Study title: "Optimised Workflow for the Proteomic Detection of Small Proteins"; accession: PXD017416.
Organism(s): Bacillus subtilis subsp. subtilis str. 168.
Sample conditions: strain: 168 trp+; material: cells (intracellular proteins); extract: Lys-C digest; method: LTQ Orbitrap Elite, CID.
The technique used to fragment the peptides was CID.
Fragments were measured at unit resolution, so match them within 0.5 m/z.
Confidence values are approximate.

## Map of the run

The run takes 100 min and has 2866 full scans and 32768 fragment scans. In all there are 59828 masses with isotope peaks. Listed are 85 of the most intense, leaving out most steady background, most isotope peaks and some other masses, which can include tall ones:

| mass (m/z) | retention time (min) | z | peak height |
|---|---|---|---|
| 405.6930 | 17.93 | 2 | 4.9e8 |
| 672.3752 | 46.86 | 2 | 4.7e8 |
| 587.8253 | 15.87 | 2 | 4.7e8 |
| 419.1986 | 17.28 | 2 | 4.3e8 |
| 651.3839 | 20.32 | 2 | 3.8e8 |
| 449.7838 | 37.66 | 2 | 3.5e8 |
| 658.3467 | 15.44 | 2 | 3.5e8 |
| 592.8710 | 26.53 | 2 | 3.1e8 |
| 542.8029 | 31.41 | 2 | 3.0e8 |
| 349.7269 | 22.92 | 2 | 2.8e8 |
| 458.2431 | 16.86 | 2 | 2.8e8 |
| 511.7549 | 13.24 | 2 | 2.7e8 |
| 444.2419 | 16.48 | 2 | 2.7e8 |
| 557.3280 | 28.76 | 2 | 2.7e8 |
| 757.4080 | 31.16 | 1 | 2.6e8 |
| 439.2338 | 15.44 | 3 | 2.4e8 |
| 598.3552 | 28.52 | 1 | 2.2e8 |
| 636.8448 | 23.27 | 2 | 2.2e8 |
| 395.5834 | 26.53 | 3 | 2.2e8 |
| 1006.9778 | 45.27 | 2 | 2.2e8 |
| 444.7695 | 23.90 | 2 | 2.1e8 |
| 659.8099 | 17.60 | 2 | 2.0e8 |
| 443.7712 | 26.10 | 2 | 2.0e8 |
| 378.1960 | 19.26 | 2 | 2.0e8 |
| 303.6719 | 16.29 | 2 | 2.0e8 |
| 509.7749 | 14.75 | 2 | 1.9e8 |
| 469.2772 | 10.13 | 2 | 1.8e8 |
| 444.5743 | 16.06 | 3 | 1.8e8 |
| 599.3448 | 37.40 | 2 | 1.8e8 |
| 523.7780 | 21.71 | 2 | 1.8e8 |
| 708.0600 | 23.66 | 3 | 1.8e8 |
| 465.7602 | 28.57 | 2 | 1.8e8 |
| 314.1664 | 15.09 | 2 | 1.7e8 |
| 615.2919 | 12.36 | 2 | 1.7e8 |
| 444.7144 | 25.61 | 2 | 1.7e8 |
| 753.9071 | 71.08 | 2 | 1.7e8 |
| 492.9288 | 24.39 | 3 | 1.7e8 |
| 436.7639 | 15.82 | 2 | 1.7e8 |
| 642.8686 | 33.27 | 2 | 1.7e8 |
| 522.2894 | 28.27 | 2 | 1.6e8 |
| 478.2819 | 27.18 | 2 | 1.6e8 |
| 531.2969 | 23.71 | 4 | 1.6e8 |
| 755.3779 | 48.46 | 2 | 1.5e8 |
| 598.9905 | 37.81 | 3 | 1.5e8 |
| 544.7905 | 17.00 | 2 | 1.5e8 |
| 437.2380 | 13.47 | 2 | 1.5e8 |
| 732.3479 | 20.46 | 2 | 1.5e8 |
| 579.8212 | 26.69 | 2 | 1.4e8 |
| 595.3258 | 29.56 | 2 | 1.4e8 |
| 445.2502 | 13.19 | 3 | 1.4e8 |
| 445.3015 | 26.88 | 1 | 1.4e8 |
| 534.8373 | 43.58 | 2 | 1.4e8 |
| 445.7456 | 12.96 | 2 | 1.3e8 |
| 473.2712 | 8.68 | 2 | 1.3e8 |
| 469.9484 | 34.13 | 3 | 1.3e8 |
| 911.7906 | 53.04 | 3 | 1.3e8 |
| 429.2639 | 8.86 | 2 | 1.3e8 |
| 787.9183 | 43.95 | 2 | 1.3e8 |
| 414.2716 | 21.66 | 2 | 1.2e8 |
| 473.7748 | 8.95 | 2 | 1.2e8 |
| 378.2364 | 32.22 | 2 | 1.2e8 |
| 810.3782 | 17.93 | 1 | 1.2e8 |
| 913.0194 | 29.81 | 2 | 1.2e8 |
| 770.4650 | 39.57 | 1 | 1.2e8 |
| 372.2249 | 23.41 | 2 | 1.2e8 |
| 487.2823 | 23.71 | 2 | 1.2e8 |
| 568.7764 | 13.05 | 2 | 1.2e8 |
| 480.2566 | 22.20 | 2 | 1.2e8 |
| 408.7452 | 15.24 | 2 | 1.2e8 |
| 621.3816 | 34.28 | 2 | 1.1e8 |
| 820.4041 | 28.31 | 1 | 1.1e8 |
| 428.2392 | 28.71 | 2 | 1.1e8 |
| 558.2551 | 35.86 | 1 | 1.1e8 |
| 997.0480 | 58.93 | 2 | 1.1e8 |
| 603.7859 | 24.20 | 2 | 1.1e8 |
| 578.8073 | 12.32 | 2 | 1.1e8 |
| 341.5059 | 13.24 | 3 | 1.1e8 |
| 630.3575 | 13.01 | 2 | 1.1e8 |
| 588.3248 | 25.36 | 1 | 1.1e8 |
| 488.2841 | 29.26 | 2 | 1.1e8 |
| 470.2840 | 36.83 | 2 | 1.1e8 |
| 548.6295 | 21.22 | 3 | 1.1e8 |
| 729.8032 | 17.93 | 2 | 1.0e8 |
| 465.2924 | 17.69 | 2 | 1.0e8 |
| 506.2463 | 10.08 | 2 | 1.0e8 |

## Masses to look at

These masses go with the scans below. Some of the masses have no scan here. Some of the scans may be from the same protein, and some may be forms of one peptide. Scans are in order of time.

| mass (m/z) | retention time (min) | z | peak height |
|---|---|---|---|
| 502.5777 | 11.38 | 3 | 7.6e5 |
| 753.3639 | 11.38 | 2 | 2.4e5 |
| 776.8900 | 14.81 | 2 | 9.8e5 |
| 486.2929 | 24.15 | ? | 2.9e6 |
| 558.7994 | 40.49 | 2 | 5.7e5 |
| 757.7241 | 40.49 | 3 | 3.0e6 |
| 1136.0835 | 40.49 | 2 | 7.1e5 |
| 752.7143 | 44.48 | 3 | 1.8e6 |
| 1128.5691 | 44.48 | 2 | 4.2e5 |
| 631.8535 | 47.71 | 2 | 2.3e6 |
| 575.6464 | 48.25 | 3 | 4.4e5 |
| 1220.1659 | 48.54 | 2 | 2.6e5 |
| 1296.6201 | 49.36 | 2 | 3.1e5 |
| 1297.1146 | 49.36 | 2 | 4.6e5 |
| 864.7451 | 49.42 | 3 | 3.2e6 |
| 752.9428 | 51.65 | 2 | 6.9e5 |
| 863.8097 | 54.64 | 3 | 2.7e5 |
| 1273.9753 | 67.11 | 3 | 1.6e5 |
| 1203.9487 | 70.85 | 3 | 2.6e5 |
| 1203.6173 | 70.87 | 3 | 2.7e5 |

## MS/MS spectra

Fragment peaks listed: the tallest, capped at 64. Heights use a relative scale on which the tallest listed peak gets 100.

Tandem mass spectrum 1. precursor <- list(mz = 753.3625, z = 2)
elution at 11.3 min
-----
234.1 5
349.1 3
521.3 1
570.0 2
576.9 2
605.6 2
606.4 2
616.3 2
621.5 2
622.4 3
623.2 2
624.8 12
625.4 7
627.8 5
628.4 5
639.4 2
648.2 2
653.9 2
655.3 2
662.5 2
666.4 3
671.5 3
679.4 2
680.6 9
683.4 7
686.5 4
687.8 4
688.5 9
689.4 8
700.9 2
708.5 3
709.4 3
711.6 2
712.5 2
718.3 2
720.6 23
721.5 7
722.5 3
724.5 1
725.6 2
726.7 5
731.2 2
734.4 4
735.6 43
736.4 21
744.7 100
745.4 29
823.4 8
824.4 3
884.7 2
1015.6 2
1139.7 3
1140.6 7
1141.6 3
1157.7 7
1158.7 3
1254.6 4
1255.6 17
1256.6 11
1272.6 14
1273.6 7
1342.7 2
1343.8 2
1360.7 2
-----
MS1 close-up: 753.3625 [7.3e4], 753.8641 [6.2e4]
Candidate sequences:
1. QEGRLVSGGTGDDSK: firm, 99%
Assigned peaks:
m/z 234.1: y2
m/z 349.1: y3
m/z 521.3: y5
m/z 622.4: y6
m/z 624.8: y13 2+
m/z 666.4: b6-NH3
m/z 680.6: b14 2+ or y14-H2O 2+
m/z 683.4: b6
m/z 736.4: y8
m/z 744.7: p-H2O 2+
m/z 823.4: y9
m/z 824.4: y9 isotope
m/z 1140.6: b12-NH3
m/z 1141.6: b12-NH3 isotope
m/z 1157.7: b12
m/z 1158.7: b12 isotope
m/z 1254.6: b13-H2O
m/z 1255.6: b13-NH3
m/z 1256.6: b13-NH3 isotope
m/z 1272.6: b13
m/z 1273.6: b13 isotope
m/z 1342.7: b14-NH3
m/z 1343.8: b14-NH3 isotope
m/z 1360.7: y14-NH3

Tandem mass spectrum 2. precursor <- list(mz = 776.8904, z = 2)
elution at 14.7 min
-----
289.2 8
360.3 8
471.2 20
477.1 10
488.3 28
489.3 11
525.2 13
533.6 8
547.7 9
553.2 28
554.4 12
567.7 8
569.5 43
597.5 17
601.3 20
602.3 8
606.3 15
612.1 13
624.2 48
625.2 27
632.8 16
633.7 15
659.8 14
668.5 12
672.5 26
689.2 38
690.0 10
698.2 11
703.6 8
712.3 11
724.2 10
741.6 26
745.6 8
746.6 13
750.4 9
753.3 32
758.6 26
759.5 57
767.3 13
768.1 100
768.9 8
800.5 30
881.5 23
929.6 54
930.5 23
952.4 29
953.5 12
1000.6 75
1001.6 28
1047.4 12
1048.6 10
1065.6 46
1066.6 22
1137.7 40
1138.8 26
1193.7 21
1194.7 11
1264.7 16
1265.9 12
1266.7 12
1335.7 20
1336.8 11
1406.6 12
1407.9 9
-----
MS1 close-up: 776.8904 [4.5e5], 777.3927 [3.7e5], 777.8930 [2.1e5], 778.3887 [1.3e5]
Candidate sequences:
1. ASQEHAEQAIQAAAK: firm, 99%
Assigned peaks:
m/z 289.2: y3
m/z 360.3: y4
m/z 488.3: y5
m/z 489.3: y5 isotope
m/z 553.2: b5
m/z 554.4: b5 isotope
m/z 569.5: y11 2+
m/z 601.3: y6
m/z 602.3: y6 isotope
m/z 606.3: b6-H2O
m/z 624.2: b6
m/z 632.8: b12 2+
m/z 668.5: b13 2+
m/z 672.5: y7
m/z 698.2: y13 2+
m/z 741.6: y14 2+
m/z 753.3: b7
m/z 768.1: p-H2O 2+
m/z 800.5: y8
m/z 881.5: b8
m/z 929.6: y9
m/z 930.5: y9 isotope
m/z 952.4: b9
m/z 953.5: b9 isotope
m/z 1000.6: y10
m/z 1001.6: y10 isotope
m/z 1065.6: b10
m/z 1066.6: b10 isotope
m/z 1137.7: y11
m/z 1138.8: y11 isotope
m/z 1193.7: b11
m/z 1194.7: b11 isotope
m/z 1264.7: b12
m/z 1265.9: b12 isotope
m/z 1266.7: y12
m/z 1335.7: b13
m/z 1336.8: b13 isotope
m/z 1406.6: b14

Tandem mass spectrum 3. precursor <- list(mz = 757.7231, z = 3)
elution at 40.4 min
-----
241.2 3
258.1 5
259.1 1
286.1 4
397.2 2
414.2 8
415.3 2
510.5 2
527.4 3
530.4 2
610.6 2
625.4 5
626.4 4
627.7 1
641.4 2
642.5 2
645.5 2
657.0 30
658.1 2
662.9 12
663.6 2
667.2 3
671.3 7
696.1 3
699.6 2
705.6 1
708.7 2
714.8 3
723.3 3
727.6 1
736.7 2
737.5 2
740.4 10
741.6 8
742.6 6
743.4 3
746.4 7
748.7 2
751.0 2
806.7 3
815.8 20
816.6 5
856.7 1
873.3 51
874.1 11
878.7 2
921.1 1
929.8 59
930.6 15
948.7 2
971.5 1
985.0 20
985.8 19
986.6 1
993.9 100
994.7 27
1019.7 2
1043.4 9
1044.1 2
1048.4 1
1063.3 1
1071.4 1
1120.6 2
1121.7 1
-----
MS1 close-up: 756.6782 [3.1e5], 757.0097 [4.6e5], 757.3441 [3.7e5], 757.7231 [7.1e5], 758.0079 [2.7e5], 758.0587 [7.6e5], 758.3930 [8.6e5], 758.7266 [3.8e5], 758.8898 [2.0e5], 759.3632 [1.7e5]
Candidate sequences:
1. WVQIDEPALVTASSEDVRGAK: firm, 99%
Assigned peaks:
m/z 286.1: b2
m/z 414.2: b3
m/z 415.3: b3 isotope
m/z 527.4: b4
m/z 530.4: y5
m/z 610.6: y12 2+
m/z 625.4: b5-NH3
m/z 642.5: b5
m/z 657.0: y19-H2O 3+ or y19-NH3 3+
m/z 667.2: y13 2+
m/z 740.4: b14-H2O 2+
m/z 751.0: y15 2+
m/z 815.8: y16 2+
m/z 873.3: y17 2+
m/z 929.8: y18 2+
m/z 993.9: y19 2+
m/z 1043.4: y20 2+

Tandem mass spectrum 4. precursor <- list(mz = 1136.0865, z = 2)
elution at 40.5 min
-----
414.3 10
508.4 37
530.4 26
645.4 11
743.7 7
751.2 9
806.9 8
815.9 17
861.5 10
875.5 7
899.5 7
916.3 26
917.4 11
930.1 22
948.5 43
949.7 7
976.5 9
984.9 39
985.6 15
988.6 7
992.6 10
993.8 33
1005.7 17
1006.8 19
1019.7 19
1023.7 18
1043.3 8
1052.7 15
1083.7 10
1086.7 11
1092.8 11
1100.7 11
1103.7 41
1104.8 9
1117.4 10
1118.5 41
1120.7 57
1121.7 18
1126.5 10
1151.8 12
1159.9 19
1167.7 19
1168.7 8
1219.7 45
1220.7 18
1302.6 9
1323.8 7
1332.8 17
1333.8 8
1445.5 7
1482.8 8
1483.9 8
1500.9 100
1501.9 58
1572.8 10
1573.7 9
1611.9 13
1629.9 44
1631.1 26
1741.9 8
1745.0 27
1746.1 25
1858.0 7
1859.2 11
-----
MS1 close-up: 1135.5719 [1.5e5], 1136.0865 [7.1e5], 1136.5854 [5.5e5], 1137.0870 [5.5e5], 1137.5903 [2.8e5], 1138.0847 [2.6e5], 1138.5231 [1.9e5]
The same neutral mass as scan 3, in a different charge state and at about the same time. Shared peaks include that scan's b3, y5, y15 2+, y19 2+ and y20 2+.
Candidate sequences:
1. WVQIDEPALVTASSEDVRGAK: firm, 99%
Assigned peaks:
m/z 414.3: b3
m/z 530.4: y5
m/z 645.4: y6
m/z 751.2: y15 2+
m/z 861.5: y8
m/z 948.5: y9
m/z 949.7: y9 isotope
m/z 993.8: y19 2+
m/z 1019.7: y10
m/z 1043.3: y20 2+
m/z 1052.7: b9
m/z 1120.7: y11
m/z 1121.7: y11 isotope
m/z 1151.8: b10
m/z 1219.7: y12
m/z 1220.7: y12 isotope
m/z 1323.8: b12
m/z 1332.8: y13
m/z 1333.8: y13 isotope
m/z 1482.8: y15-H2O
m/z 1500.9: y15
m/z 1501.9: y15 isotope
m/z 1611.9: y16-H2O
m/z 1629.9: y16
m/z 1631.1: y16 isotope
m/z 1741.9: b16
m/z 1745.0: y17
m/z 1746.1: y17 isotope
m/z 1858.0: y18

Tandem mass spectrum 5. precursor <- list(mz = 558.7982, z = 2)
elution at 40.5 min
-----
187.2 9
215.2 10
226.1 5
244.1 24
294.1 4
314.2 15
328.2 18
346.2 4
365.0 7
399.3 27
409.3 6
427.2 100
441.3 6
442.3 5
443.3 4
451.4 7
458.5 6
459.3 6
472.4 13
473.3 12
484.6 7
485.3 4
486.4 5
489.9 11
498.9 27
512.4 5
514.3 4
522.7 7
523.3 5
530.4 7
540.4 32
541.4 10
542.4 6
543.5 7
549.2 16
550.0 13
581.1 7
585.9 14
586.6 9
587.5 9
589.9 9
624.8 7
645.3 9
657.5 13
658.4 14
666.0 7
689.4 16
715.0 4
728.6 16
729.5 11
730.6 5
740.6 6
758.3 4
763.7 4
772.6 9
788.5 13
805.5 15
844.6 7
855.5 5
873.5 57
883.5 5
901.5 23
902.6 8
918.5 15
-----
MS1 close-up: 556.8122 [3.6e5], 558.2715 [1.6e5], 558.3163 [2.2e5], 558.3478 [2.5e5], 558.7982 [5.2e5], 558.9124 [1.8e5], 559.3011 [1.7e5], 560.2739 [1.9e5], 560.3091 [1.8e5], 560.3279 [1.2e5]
Candidate sequences:
1. PTIFADLDPK: firm, 99%
Assigned peaks:
m/z 226.1: y2-H2O
m/z 244.1: y2
m/z 441.3: b4-H2O
m/z 459.3: b4
m/z 472.4: y4
m/z 512.4: b5-H2O
m/z 530.4: b5
m/z 550.0: p-H2O 2+
m/z 645.3: b6
m/z 658.4: y6
m/z 740.6: b7-H2O
m/z 788.5: y7-NH3
m/z 805.5: y7
m/z 855.5: b8-H2O
m/z 873.5: b8
m/z 901.5: y8-NH3
m/z 902.6: y8-NH3 isotope
m/z 918.5: y8

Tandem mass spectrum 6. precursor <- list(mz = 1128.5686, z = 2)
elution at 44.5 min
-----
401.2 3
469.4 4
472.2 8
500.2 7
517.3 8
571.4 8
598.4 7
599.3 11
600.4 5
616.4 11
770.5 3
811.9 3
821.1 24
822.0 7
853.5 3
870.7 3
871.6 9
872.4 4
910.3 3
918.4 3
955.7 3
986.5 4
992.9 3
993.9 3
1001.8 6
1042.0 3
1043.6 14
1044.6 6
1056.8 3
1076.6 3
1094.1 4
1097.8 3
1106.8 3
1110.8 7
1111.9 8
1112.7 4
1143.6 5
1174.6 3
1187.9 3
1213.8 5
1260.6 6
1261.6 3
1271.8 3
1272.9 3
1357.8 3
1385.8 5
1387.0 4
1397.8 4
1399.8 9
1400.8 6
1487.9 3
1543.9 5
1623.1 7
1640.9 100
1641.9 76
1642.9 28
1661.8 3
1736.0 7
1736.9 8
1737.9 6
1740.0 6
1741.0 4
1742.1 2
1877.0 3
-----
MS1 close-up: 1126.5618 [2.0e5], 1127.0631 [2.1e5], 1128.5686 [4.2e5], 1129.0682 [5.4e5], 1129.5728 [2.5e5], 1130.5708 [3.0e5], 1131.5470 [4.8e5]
Candidate sequences:
1. GVVNFVPGSGAEVGDYLVDHPK: good, 90%
Assigned peaks:
m/z 500.2: b5-NH3
m/z 517.3: b5
m/z 598.4: b6-H2O
m/z 599.3: b6-NH3
m/z 600.4: b6-NH3 isotope
m/z 616.4: b6
m/z 770.5: b8
m/z 821.1: y16 2+
m/z 853.5: y7-H2O
m/z 870.7: y17 2+
m/z 871.6: y7
m/z 872.4: y7 isotope
m/z 986.5: y8
m/z 1043.6: y9
m/z 1044.6: y9 isotope
m/z 1213.8: b13
m/z 1271.8: y11
m/z 1272.9: y11 isotope
m/z 1357.8: a15
m/z 1385.8: b15
m/z 1399.8: y13
m/z 1400.8: y13 isotope
m/z 1543.9: y15
m/z 1640.9: y16
m/z 1641.9: y16 isotope
m/z 1661.8: b17
m/z 1740.0: y17
m/z 1741.0: y17 isotope

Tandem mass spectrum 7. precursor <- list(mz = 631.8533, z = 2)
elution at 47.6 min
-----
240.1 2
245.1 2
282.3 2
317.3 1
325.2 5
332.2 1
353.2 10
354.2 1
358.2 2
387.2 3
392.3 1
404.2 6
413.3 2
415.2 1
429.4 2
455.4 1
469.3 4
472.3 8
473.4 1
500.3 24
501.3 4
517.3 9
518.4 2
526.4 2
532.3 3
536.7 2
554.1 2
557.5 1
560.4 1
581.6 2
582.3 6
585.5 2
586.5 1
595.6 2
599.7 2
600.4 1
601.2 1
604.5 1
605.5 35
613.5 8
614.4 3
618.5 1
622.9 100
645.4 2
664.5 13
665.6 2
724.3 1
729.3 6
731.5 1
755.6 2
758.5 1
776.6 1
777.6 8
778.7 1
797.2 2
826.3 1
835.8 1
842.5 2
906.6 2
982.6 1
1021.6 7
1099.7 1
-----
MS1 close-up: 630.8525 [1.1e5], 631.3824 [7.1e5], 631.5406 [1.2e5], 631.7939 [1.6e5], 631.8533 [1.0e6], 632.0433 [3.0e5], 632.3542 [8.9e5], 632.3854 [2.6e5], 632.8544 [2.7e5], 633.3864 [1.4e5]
Candidate sequences:
1. QIDELFLSAVK: firm, 99%
Assigned peaks:
m/z 387.2: y4-NH3
m/z 404.2: y4
m/z 469.3: b4-NH3
m/z 500.3: y5-NH3
m/z 501.3: y5-NH3 isotope
m/z 517.3: y5
m/z 518.4: y5 isotope
m/z 582.3: b5-NH3
m/z 622.9: p-H2O 2+
m/z 664.5: y6
m/z 665.6: y6 isotope
m/z 729.3: b6-NH3
m/z 777.6: y7
m/z 778.7: y7 isotope
m/z 842.5: b7-NH3
m/z 1021.6: y9

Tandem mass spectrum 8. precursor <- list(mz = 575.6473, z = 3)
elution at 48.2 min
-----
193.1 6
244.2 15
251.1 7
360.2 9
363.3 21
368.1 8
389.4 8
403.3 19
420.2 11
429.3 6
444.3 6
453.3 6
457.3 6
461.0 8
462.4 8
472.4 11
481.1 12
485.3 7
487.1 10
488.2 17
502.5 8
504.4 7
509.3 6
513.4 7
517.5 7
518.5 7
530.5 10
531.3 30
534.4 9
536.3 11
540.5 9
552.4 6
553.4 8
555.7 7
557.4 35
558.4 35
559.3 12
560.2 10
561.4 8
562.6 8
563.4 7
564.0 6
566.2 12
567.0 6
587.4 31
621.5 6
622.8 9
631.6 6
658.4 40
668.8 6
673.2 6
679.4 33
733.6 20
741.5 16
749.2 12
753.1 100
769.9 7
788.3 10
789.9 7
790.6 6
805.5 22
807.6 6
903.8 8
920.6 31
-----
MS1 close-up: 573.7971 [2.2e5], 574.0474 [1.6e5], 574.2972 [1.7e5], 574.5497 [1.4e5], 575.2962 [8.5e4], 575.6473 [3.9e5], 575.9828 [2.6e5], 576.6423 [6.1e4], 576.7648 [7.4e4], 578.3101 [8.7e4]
Relative to scan 5, this peptide measures about 608.34 Da heavier. Shared peaks include that scan's y2, y4, y6 and y7.
Candidate sequences:
1. GYFIKPTIFADLDPK: firm, 99%
Assigned peaks:
m/z 193.1: a2
m/z 244.2: y2
m/z 403.3: y7 2+
m/z 461.0: b8 2+
m/z 472.4: y4
m/z 534.4: b9 2+
m/z 587.4: y5
m/z 622.8: y11 2+
m/z 658.4: y6
m/z 679.4: y12 2+
m/z 741.5: b13 2+
m/z 753.1: y13 2+
m/z 805.5: y7
m/z 807.6: b7
m/z 920.6: b8

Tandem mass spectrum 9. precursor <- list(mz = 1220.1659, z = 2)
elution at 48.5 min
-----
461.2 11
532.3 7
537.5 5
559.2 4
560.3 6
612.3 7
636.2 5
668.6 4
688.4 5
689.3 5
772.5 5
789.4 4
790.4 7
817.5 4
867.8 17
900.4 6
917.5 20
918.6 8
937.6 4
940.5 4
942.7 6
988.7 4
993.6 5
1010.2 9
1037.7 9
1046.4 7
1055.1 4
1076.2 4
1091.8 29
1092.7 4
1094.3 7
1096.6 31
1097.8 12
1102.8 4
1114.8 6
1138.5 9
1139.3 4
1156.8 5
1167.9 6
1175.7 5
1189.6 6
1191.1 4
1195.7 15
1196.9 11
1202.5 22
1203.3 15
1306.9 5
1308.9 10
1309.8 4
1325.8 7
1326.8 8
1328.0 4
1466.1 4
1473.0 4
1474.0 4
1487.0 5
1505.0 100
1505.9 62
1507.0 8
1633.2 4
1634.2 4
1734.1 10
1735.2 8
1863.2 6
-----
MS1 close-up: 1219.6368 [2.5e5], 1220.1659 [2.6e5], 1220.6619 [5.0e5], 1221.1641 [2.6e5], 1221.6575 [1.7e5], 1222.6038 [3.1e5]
Candidate sequences:
1. QEYGVETKPVIVGPYTFVTLAK: firm, 99%
Assigned peaks:
m/z 461.2: b4-NH3
m/z 560.3: b5-NH3
m/z 688.4: b6-H2O
m/z 789.4: b7-H2O
m/z 790.4: b7-NH3
m/z 867.8: y16 2+
m/z 917.5: b8-H2O
m/z 942.7: y8
m/z 1010.2: y19 2+
m/z 1091.8: y20 2+
m/z 1096.6: y10
m/z 1097.8: y10 isotope
m/z 1195.7: y11
m/z 1308.9: y12
m/z 1309.8: y12 isotope
m/z 1325.8: b12-H2O
m/z 1326.8: b12-NH3
m/z 1328.0: b12-NH3 isotope
m/z 1487.0: y14-H2O
m/z 1505.0: y14
m/z 1505.9: y14 isotope
m/z 1633.2: y15
m/z 1634.2: y15 isotope
m/z 1734.1: y16
m/z 1735.2: y16 isotope
m/z 1863.2: y17

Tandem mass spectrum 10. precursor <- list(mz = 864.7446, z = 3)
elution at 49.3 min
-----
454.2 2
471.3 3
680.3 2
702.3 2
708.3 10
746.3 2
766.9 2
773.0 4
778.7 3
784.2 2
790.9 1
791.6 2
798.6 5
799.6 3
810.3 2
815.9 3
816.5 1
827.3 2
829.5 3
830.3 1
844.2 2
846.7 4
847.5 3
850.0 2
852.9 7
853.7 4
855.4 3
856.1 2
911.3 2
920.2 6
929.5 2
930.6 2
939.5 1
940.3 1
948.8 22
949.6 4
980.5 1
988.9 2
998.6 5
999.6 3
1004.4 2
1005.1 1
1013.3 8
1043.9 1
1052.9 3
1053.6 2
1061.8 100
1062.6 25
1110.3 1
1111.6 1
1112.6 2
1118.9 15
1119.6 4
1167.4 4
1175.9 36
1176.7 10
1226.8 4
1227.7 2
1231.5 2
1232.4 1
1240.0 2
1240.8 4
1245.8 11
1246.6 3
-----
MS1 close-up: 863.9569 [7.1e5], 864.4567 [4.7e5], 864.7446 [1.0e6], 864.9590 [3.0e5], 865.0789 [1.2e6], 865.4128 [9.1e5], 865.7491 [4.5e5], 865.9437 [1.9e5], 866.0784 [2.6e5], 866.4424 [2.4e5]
Candidate sequences:
1. IENNPEGEEEEELINFGRQFAK: good, 90%
Assigned peaks:
m/z 471.3: b4
m/z 680.3: b6-NH3
m/z 708.3: y18 3+
m/z 920.2: y15 2+
m/z 948.8: y16 2+
m/z 1013.3: y17 2+
m/z 1061.8: y18 2+
m/z 1118.9: y19 2+
m/z 1175.9: y20 2+

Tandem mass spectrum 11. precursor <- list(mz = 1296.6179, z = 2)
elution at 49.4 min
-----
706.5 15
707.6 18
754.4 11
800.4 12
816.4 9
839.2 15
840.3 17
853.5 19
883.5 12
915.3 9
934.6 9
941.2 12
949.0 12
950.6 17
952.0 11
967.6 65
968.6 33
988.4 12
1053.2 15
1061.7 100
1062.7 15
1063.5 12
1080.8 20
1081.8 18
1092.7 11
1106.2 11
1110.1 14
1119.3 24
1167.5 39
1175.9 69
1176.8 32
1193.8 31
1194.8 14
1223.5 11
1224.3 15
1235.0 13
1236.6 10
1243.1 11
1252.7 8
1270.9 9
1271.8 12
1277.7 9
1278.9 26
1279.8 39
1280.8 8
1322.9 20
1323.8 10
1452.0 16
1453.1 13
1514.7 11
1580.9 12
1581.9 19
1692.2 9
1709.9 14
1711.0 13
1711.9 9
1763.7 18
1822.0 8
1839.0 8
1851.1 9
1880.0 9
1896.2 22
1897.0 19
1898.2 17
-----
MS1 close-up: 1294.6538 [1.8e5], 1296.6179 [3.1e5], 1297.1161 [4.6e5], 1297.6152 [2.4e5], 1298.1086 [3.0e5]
Candidate sequences:
1. IENNPEGEEEEELINFGRQFAK: firm, 99%
Assigned peaks:
m/z 706.5: y6
m/z 754.4: b7
m/z 853.5: y7
m/z 883.5: b8
m/z 950.6: y8-NH3
m/z 967.6: y8
m/z 968.6: y8 isotope
m/z 1061.7: y18 2+
m/z 1080.8: y9
m/z 1175.9: y20 2+ or y10-H2O
m/z 1193.8: y10
m/z 1194.8: y10 isotope
m/z 1252.7: b11-H2O
m/z 1322.9: y11
m/z 1323.8: y11 isotope
m/z 1452.0: y12
m/z 1453.1: y12 isotope
m/z 1580.9: y13
m/z 1709.9: y14
m/z 1711.0: y14 isotope
m/z 1822.0: y15-NH3
m/z 1839.0: y15
m/z 1896.2: y16
m/z 1897.0: y16 isotope

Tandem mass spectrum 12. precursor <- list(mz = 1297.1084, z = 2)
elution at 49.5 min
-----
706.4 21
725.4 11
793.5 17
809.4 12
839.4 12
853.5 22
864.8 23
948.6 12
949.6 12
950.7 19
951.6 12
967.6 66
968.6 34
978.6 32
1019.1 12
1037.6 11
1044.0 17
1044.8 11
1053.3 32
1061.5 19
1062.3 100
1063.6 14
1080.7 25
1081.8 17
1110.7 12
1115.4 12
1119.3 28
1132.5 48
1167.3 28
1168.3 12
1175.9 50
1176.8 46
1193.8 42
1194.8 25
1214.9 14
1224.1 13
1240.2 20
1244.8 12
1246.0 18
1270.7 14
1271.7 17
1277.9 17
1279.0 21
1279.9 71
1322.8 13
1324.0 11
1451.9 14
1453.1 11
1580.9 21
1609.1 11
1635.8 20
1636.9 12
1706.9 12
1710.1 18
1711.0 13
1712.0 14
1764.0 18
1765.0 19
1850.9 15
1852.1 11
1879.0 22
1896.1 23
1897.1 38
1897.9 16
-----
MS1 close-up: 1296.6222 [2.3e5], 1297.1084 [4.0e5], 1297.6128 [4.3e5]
Candidate sequences:
1. IENN[Deamidated]PEGEEEEELINFGRQFAK: tentative, 50%
2. IEN[Deamidated]NPEGEEEEELINFGRQFAK: tentative, 40%
Too few site-determining ions to place the modification firmly.
Assigned peaks, taking the likeliest candidate:
m/z 706.4: y6
m/z 853.5: y7
m/z 948.6: y16 2+
m/z 967.6: y8
m/z 968.6: y8 isotope
m/z 1063.6: y9-NH3
m/z 1080.7: y9
m/z 1081.8: y9 isotope
m/z 1119.3: y19 2+
m/z 1175.9: y10-H2O or y20 2+
m/z 1193.8: y10
m/z 1194.8: y10 isotope
m/z 1271.7: b11
m/z 1322.8: y11
m/z 1324.0: y11 isotope
m/z 1451.9: y12
m/z 1453.1: y12 isotope
m/z 1580.9: y13
m/z 1710.1: y14
m/z 1711.0: y14 isotope
m/z 1879.0: y16-NH3
m/z 1896.1: y16

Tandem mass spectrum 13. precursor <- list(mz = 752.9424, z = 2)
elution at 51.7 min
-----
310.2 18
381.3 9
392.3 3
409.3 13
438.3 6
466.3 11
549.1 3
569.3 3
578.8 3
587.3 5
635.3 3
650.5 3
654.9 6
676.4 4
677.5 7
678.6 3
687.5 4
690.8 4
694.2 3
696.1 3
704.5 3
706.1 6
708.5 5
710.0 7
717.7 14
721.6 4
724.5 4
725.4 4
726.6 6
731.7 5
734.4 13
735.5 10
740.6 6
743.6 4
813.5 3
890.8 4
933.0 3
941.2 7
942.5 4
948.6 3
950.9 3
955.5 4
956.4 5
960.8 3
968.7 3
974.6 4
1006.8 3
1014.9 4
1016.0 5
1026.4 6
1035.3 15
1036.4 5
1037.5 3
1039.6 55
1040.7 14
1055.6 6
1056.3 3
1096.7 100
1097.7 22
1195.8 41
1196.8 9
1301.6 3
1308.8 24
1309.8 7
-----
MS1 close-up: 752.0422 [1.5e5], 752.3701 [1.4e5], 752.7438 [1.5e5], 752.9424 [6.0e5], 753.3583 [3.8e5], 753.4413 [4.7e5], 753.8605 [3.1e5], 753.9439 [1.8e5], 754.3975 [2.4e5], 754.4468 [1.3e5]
Against scan 9, the neutral mass is about 934.45 Da lighter. Shared peaks include scan 9's y8, y10, y11 and y12.
Candidate sequences:
1. PVIVGPYTFVTLAK: firm, 99%
Assigned peaks:
m/z 310.2: b3
m/z 381.3: a4
m/z 409.3: b4
m/z 438.3: a5
m/z 466.3: b5
m/z 654.9: y12 2+
m/z 704.5: y13 2+
m/z 708.5: b7-H2O
m/z 726.6: b7
m/z 942.5: y8
m/z 974.6: b9
m/z 1039.6: y9
m/z 1040.7: y9 isotope
m/z 1055.6: b10-H2O
m/z 1096.7: y10
m/z 1097.7: y10 isotope
m/z 1195.8: y11
m/z 1196.8: y11 isotope
m/z 1308.8: y12
m/z 1309.8: y12 isotope

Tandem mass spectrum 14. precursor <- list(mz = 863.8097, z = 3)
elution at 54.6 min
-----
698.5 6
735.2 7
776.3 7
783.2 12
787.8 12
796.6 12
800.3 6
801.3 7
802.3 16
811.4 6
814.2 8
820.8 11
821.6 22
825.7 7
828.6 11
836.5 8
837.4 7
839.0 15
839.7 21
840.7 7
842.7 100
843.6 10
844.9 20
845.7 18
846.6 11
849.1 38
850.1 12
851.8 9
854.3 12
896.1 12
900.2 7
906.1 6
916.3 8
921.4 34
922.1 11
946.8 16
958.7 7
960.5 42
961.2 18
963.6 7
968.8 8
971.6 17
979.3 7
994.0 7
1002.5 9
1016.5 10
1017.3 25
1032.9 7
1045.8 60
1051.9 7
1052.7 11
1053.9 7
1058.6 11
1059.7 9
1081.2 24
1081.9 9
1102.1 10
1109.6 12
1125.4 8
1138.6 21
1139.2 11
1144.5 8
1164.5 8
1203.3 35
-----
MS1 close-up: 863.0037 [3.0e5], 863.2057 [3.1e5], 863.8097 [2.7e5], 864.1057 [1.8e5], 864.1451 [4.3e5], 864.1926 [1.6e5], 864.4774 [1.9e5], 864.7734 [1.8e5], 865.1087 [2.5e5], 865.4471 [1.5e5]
Candidate sequences:
1. ALEDAGIQ[Deamidated]IIQVDEPALREGLPLK: tentative, 50%
2. ALEDAGIQIIQ[Deamidated]VDEPALREGLPLK: speculative, 30%
3. other: speculative, 20%
Too few site-determining ions to place the modification firmly.
Assigned peaks, taking the likeliest candidate:
m/z 783.2: y14 2+
m/z 839.7: y15 2+
m/z 896.1: y16 2+
m/z 960.5: y17 2+
m/z 1017.3: y18 2+
m/z 1045.8: y19 2+
m/z 1081.2: y20 2+
m/z 1138.6: y21 2+
m/z 1203.3: y22 2+

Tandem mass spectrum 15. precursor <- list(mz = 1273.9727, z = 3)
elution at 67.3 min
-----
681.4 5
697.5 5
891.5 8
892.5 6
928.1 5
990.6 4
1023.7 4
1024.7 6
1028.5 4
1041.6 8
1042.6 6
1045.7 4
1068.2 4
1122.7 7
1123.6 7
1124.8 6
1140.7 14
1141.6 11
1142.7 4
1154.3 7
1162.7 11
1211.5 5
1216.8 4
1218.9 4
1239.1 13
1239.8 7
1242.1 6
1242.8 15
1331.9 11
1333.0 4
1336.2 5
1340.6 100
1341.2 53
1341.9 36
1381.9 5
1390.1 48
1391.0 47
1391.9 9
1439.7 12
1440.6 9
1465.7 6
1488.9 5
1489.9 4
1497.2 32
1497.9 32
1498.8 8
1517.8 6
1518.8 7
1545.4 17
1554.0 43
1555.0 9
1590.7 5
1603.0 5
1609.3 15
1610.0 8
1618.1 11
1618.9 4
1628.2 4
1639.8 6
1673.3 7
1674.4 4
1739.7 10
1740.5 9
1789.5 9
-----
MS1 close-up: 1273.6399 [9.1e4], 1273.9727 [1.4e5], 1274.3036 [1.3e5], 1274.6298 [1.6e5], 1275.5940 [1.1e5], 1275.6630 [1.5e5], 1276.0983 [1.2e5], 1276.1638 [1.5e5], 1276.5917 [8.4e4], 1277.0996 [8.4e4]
Candidate sequences:
1. TQIDQQIDVVPVSDFTQ[Deamidated]YDHVLDTAVSFNWIPK: fair, 75%
2. other: speculative, 25%
Assigned peaks:
m/z 891.5: y7
m/z 990.6: y8
m/z 1041.6: b9
m/z 1042.6: b9 isotope
m/z 1068.2: y18 2+
m/z 1122.7: b10-H2O
m/z 1123.6: b10-NH3
m/z 1140.7: b10
m/z 1162.7: y10
m/z 1242.8: y21 2+
m/z 1331.9: y23-H2O 2+
m/z 1340.6: y23 2+
m/z 1390.1: y24 2+
m/z 1439.7: y25 2+
m/z 1497.2: y26 2+
m/z 1554.0: y27 2+
m/z 1609.3: y28-NH3 2+ or y28-H2O 2+
m/z 1618.1: y28 2+
m/z 1739.7: y30 2+

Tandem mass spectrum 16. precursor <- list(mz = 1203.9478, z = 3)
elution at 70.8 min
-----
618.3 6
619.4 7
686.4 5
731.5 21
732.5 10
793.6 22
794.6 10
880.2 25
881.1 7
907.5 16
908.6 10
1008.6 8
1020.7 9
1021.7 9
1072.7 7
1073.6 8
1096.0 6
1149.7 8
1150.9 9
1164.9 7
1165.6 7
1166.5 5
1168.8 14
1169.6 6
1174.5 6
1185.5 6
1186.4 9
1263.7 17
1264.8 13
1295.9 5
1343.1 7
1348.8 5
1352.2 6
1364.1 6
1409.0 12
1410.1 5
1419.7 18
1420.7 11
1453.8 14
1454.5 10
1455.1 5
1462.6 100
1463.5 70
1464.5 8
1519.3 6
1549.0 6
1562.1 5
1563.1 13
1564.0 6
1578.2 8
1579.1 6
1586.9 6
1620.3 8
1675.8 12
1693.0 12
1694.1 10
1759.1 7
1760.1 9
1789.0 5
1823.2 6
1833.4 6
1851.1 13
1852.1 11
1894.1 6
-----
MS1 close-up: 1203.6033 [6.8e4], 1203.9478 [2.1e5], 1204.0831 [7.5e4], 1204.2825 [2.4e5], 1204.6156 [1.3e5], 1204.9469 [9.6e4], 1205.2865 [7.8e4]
Candidate sequences:
1. ALDADSIPVN[Deamidated]FLHAIDGTPLEGVNELNPLYC[Carbamidomethyl]LK: tentative, 40%
2. ALDADSIPVNFLHAIDGTPLEGVN[Deamidated]ELNPLYC[Carbamidomethyl]LK: speculative, 10%
3. other: tentative, 50%
Too few site-determining ions to place the modification firmly.
Assigned peaks, taking the likeliest candidate:
m/z 686.4: b7
m/z 793.6: y6
m/z 794.6: y6 isotope
m/z 880.2: y15 2+
m/z 907.5: y7
m/z 908.6: y7 isotope
m/z 1020.7: y8
m/z 1096.0: b21 2+
m/z 1149.7: y9
m/z 1263.7: y10
m/z 1264.8: y10 isotope
m/z 1295.9: b25 2+
m/z 1352.2: b26 2+
m/z 1419.7: y12
m/z 1420.7: y12 isotope
m/z 1453.8: y26-H2O 2+
m/z 1462.6: y26 2+
m/z 1519.3: y27 2+
m/z 1549.0: y13
m/z 1563.1: y28 2+
m/z 1586.9: b30-H2O 2+
m/z 1620.3: y29 2+
m/z 1675.8: b31 2+ or b16-H2O
m/z 1759.1: y15
m/z 1760.1: y15 isotope

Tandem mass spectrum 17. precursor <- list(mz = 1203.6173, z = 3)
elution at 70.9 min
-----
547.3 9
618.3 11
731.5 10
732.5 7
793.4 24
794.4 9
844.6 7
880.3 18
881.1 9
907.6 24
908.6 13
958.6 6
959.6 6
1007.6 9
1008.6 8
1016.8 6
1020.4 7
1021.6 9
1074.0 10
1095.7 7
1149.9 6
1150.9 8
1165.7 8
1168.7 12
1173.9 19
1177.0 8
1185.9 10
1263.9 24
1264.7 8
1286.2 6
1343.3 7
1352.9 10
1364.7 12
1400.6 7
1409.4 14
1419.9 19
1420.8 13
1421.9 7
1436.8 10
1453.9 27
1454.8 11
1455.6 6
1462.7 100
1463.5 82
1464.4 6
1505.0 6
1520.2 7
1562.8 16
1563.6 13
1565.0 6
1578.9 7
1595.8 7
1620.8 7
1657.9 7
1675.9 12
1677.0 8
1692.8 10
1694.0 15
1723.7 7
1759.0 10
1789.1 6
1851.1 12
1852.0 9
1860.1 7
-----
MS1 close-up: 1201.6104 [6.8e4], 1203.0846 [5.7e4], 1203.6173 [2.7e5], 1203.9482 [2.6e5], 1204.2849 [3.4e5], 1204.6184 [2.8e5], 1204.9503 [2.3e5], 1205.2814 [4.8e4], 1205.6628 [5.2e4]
Candidate sequences:
1. ALDADSIPVNFLHAIDGTPLEGVNELNPLYC[Carbamidomethyl]LK: good, 90%
Assigned peaks:
m/z 793.4: y6
m/z 794.4: y6 isotope
m/z 880.3: y15 2+
m/z 907.6: y7
m/z 908.6: y7 isotope
m/z 1016.8: y18 2+
m/z 1095.7: b21 2+
m/z 1149.9: y9
m/z 1173.9: b23 2+
m/z 1263.9: y10
m/z 1264.7: y10 isotope
m/z 1286.2: b25-H2O 2+
m/z 1419.9: y12
m/z 1420.8: y12 isotope
m/z 1462.7: y26 2+
m/z 1505.0: b29-H2O 2+
m/z 1562.8: y28 2+
m/z 1595.8: b30 2+
m/z 1759.0: y15
m/z 1851.1: b18
m/z 1852.0: b18 isotope
m/z 1860.1: y16

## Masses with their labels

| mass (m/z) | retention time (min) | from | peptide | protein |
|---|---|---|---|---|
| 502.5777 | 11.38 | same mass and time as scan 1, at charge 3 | QEGRLVSGGTGDDSK | putC |
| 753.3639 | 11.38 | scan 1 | QEGRLVSGGTGDDSK | putC |
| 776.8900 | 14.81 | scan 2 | ASQEHAEQAIQAAAK | putC |
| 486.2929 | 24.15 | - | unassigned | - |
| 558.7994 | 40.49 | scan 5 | PTIFADLDPK | putC |
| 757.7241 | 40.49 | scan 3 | WVQIDEPALVTASSEDVRGAK | metE |
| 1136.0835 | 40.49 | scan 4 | WVQIDEPALVTASSEDVRGAK | metE |
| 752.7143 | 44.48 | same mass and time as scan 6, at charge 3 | GVVNFVPGSGAEVGDYLVDHPK | putC |
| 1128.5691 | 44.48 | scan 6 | GVVNFVPGSGAEVGDYLVDHPK | putC |
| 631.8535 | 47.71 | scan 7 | QIDELFLSAVK | metE |
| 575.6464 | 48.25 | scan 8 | GYFIKPTIFADLDPK | putC |
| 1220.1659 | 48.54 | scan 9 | QEYGVETKPVIVGPYTFVTLAK | metE |
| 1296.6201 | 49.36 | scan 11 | IENNPEGEEEEELINFGRQFAK | ykuP |
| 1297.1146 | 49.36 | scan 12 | IENN[Deamidated]PEGEEEEELINFGRQFAK (site uncertain) | ykuP |
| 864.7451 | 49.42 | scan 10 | IENNPEGEEEEELINFGRQFAK | ykuP |
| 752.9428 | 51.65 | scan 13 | PVIVGPYTFVTLAK | metE |
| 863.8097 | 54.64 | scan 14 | ALEDAGIQ[Deamidated]IIQVDEPALREGLPLK (uncertain) | metE, if the peptide is right |
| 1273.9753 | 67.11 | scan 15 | TQIDQQIDVVPVSDFTQ[Deamidated]YDHVLDTAVSFNWIPK (uncertain) | metE, if the peptide is right |
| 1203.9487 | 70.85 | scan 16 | ALDADSIPVN[Deamidated]FLHAIDGTPLEGVNELNPLYC[Carbamidomethyl]LK (only a guess) | bioB, if the peptide is right |
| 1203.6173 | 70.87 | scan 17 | ALDADSIPVNFLHAIDGTPLEGVNELNPLYC[Carbamidomethyl]LK | bioB |

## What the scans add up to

- Scans 1, 2, 5, 6 and 8: 5 peptides of 1-pyrroline-5-carboxylate dehydrogenase 2 (putC, P94391). These scans cover residues 70-84, 229-250 and 380-409 of its 515 residues.
- Scans 3, 4, 7, 9 and 13: 4 peptides of 5-methyltetrahydropteroyltriglutamate--homocysteine methyltransferase (metE, P80877). These scans cover residues 40-50, 147-168 and 200-220 of its 762 residues. Scans 14 and 15 may belong here too.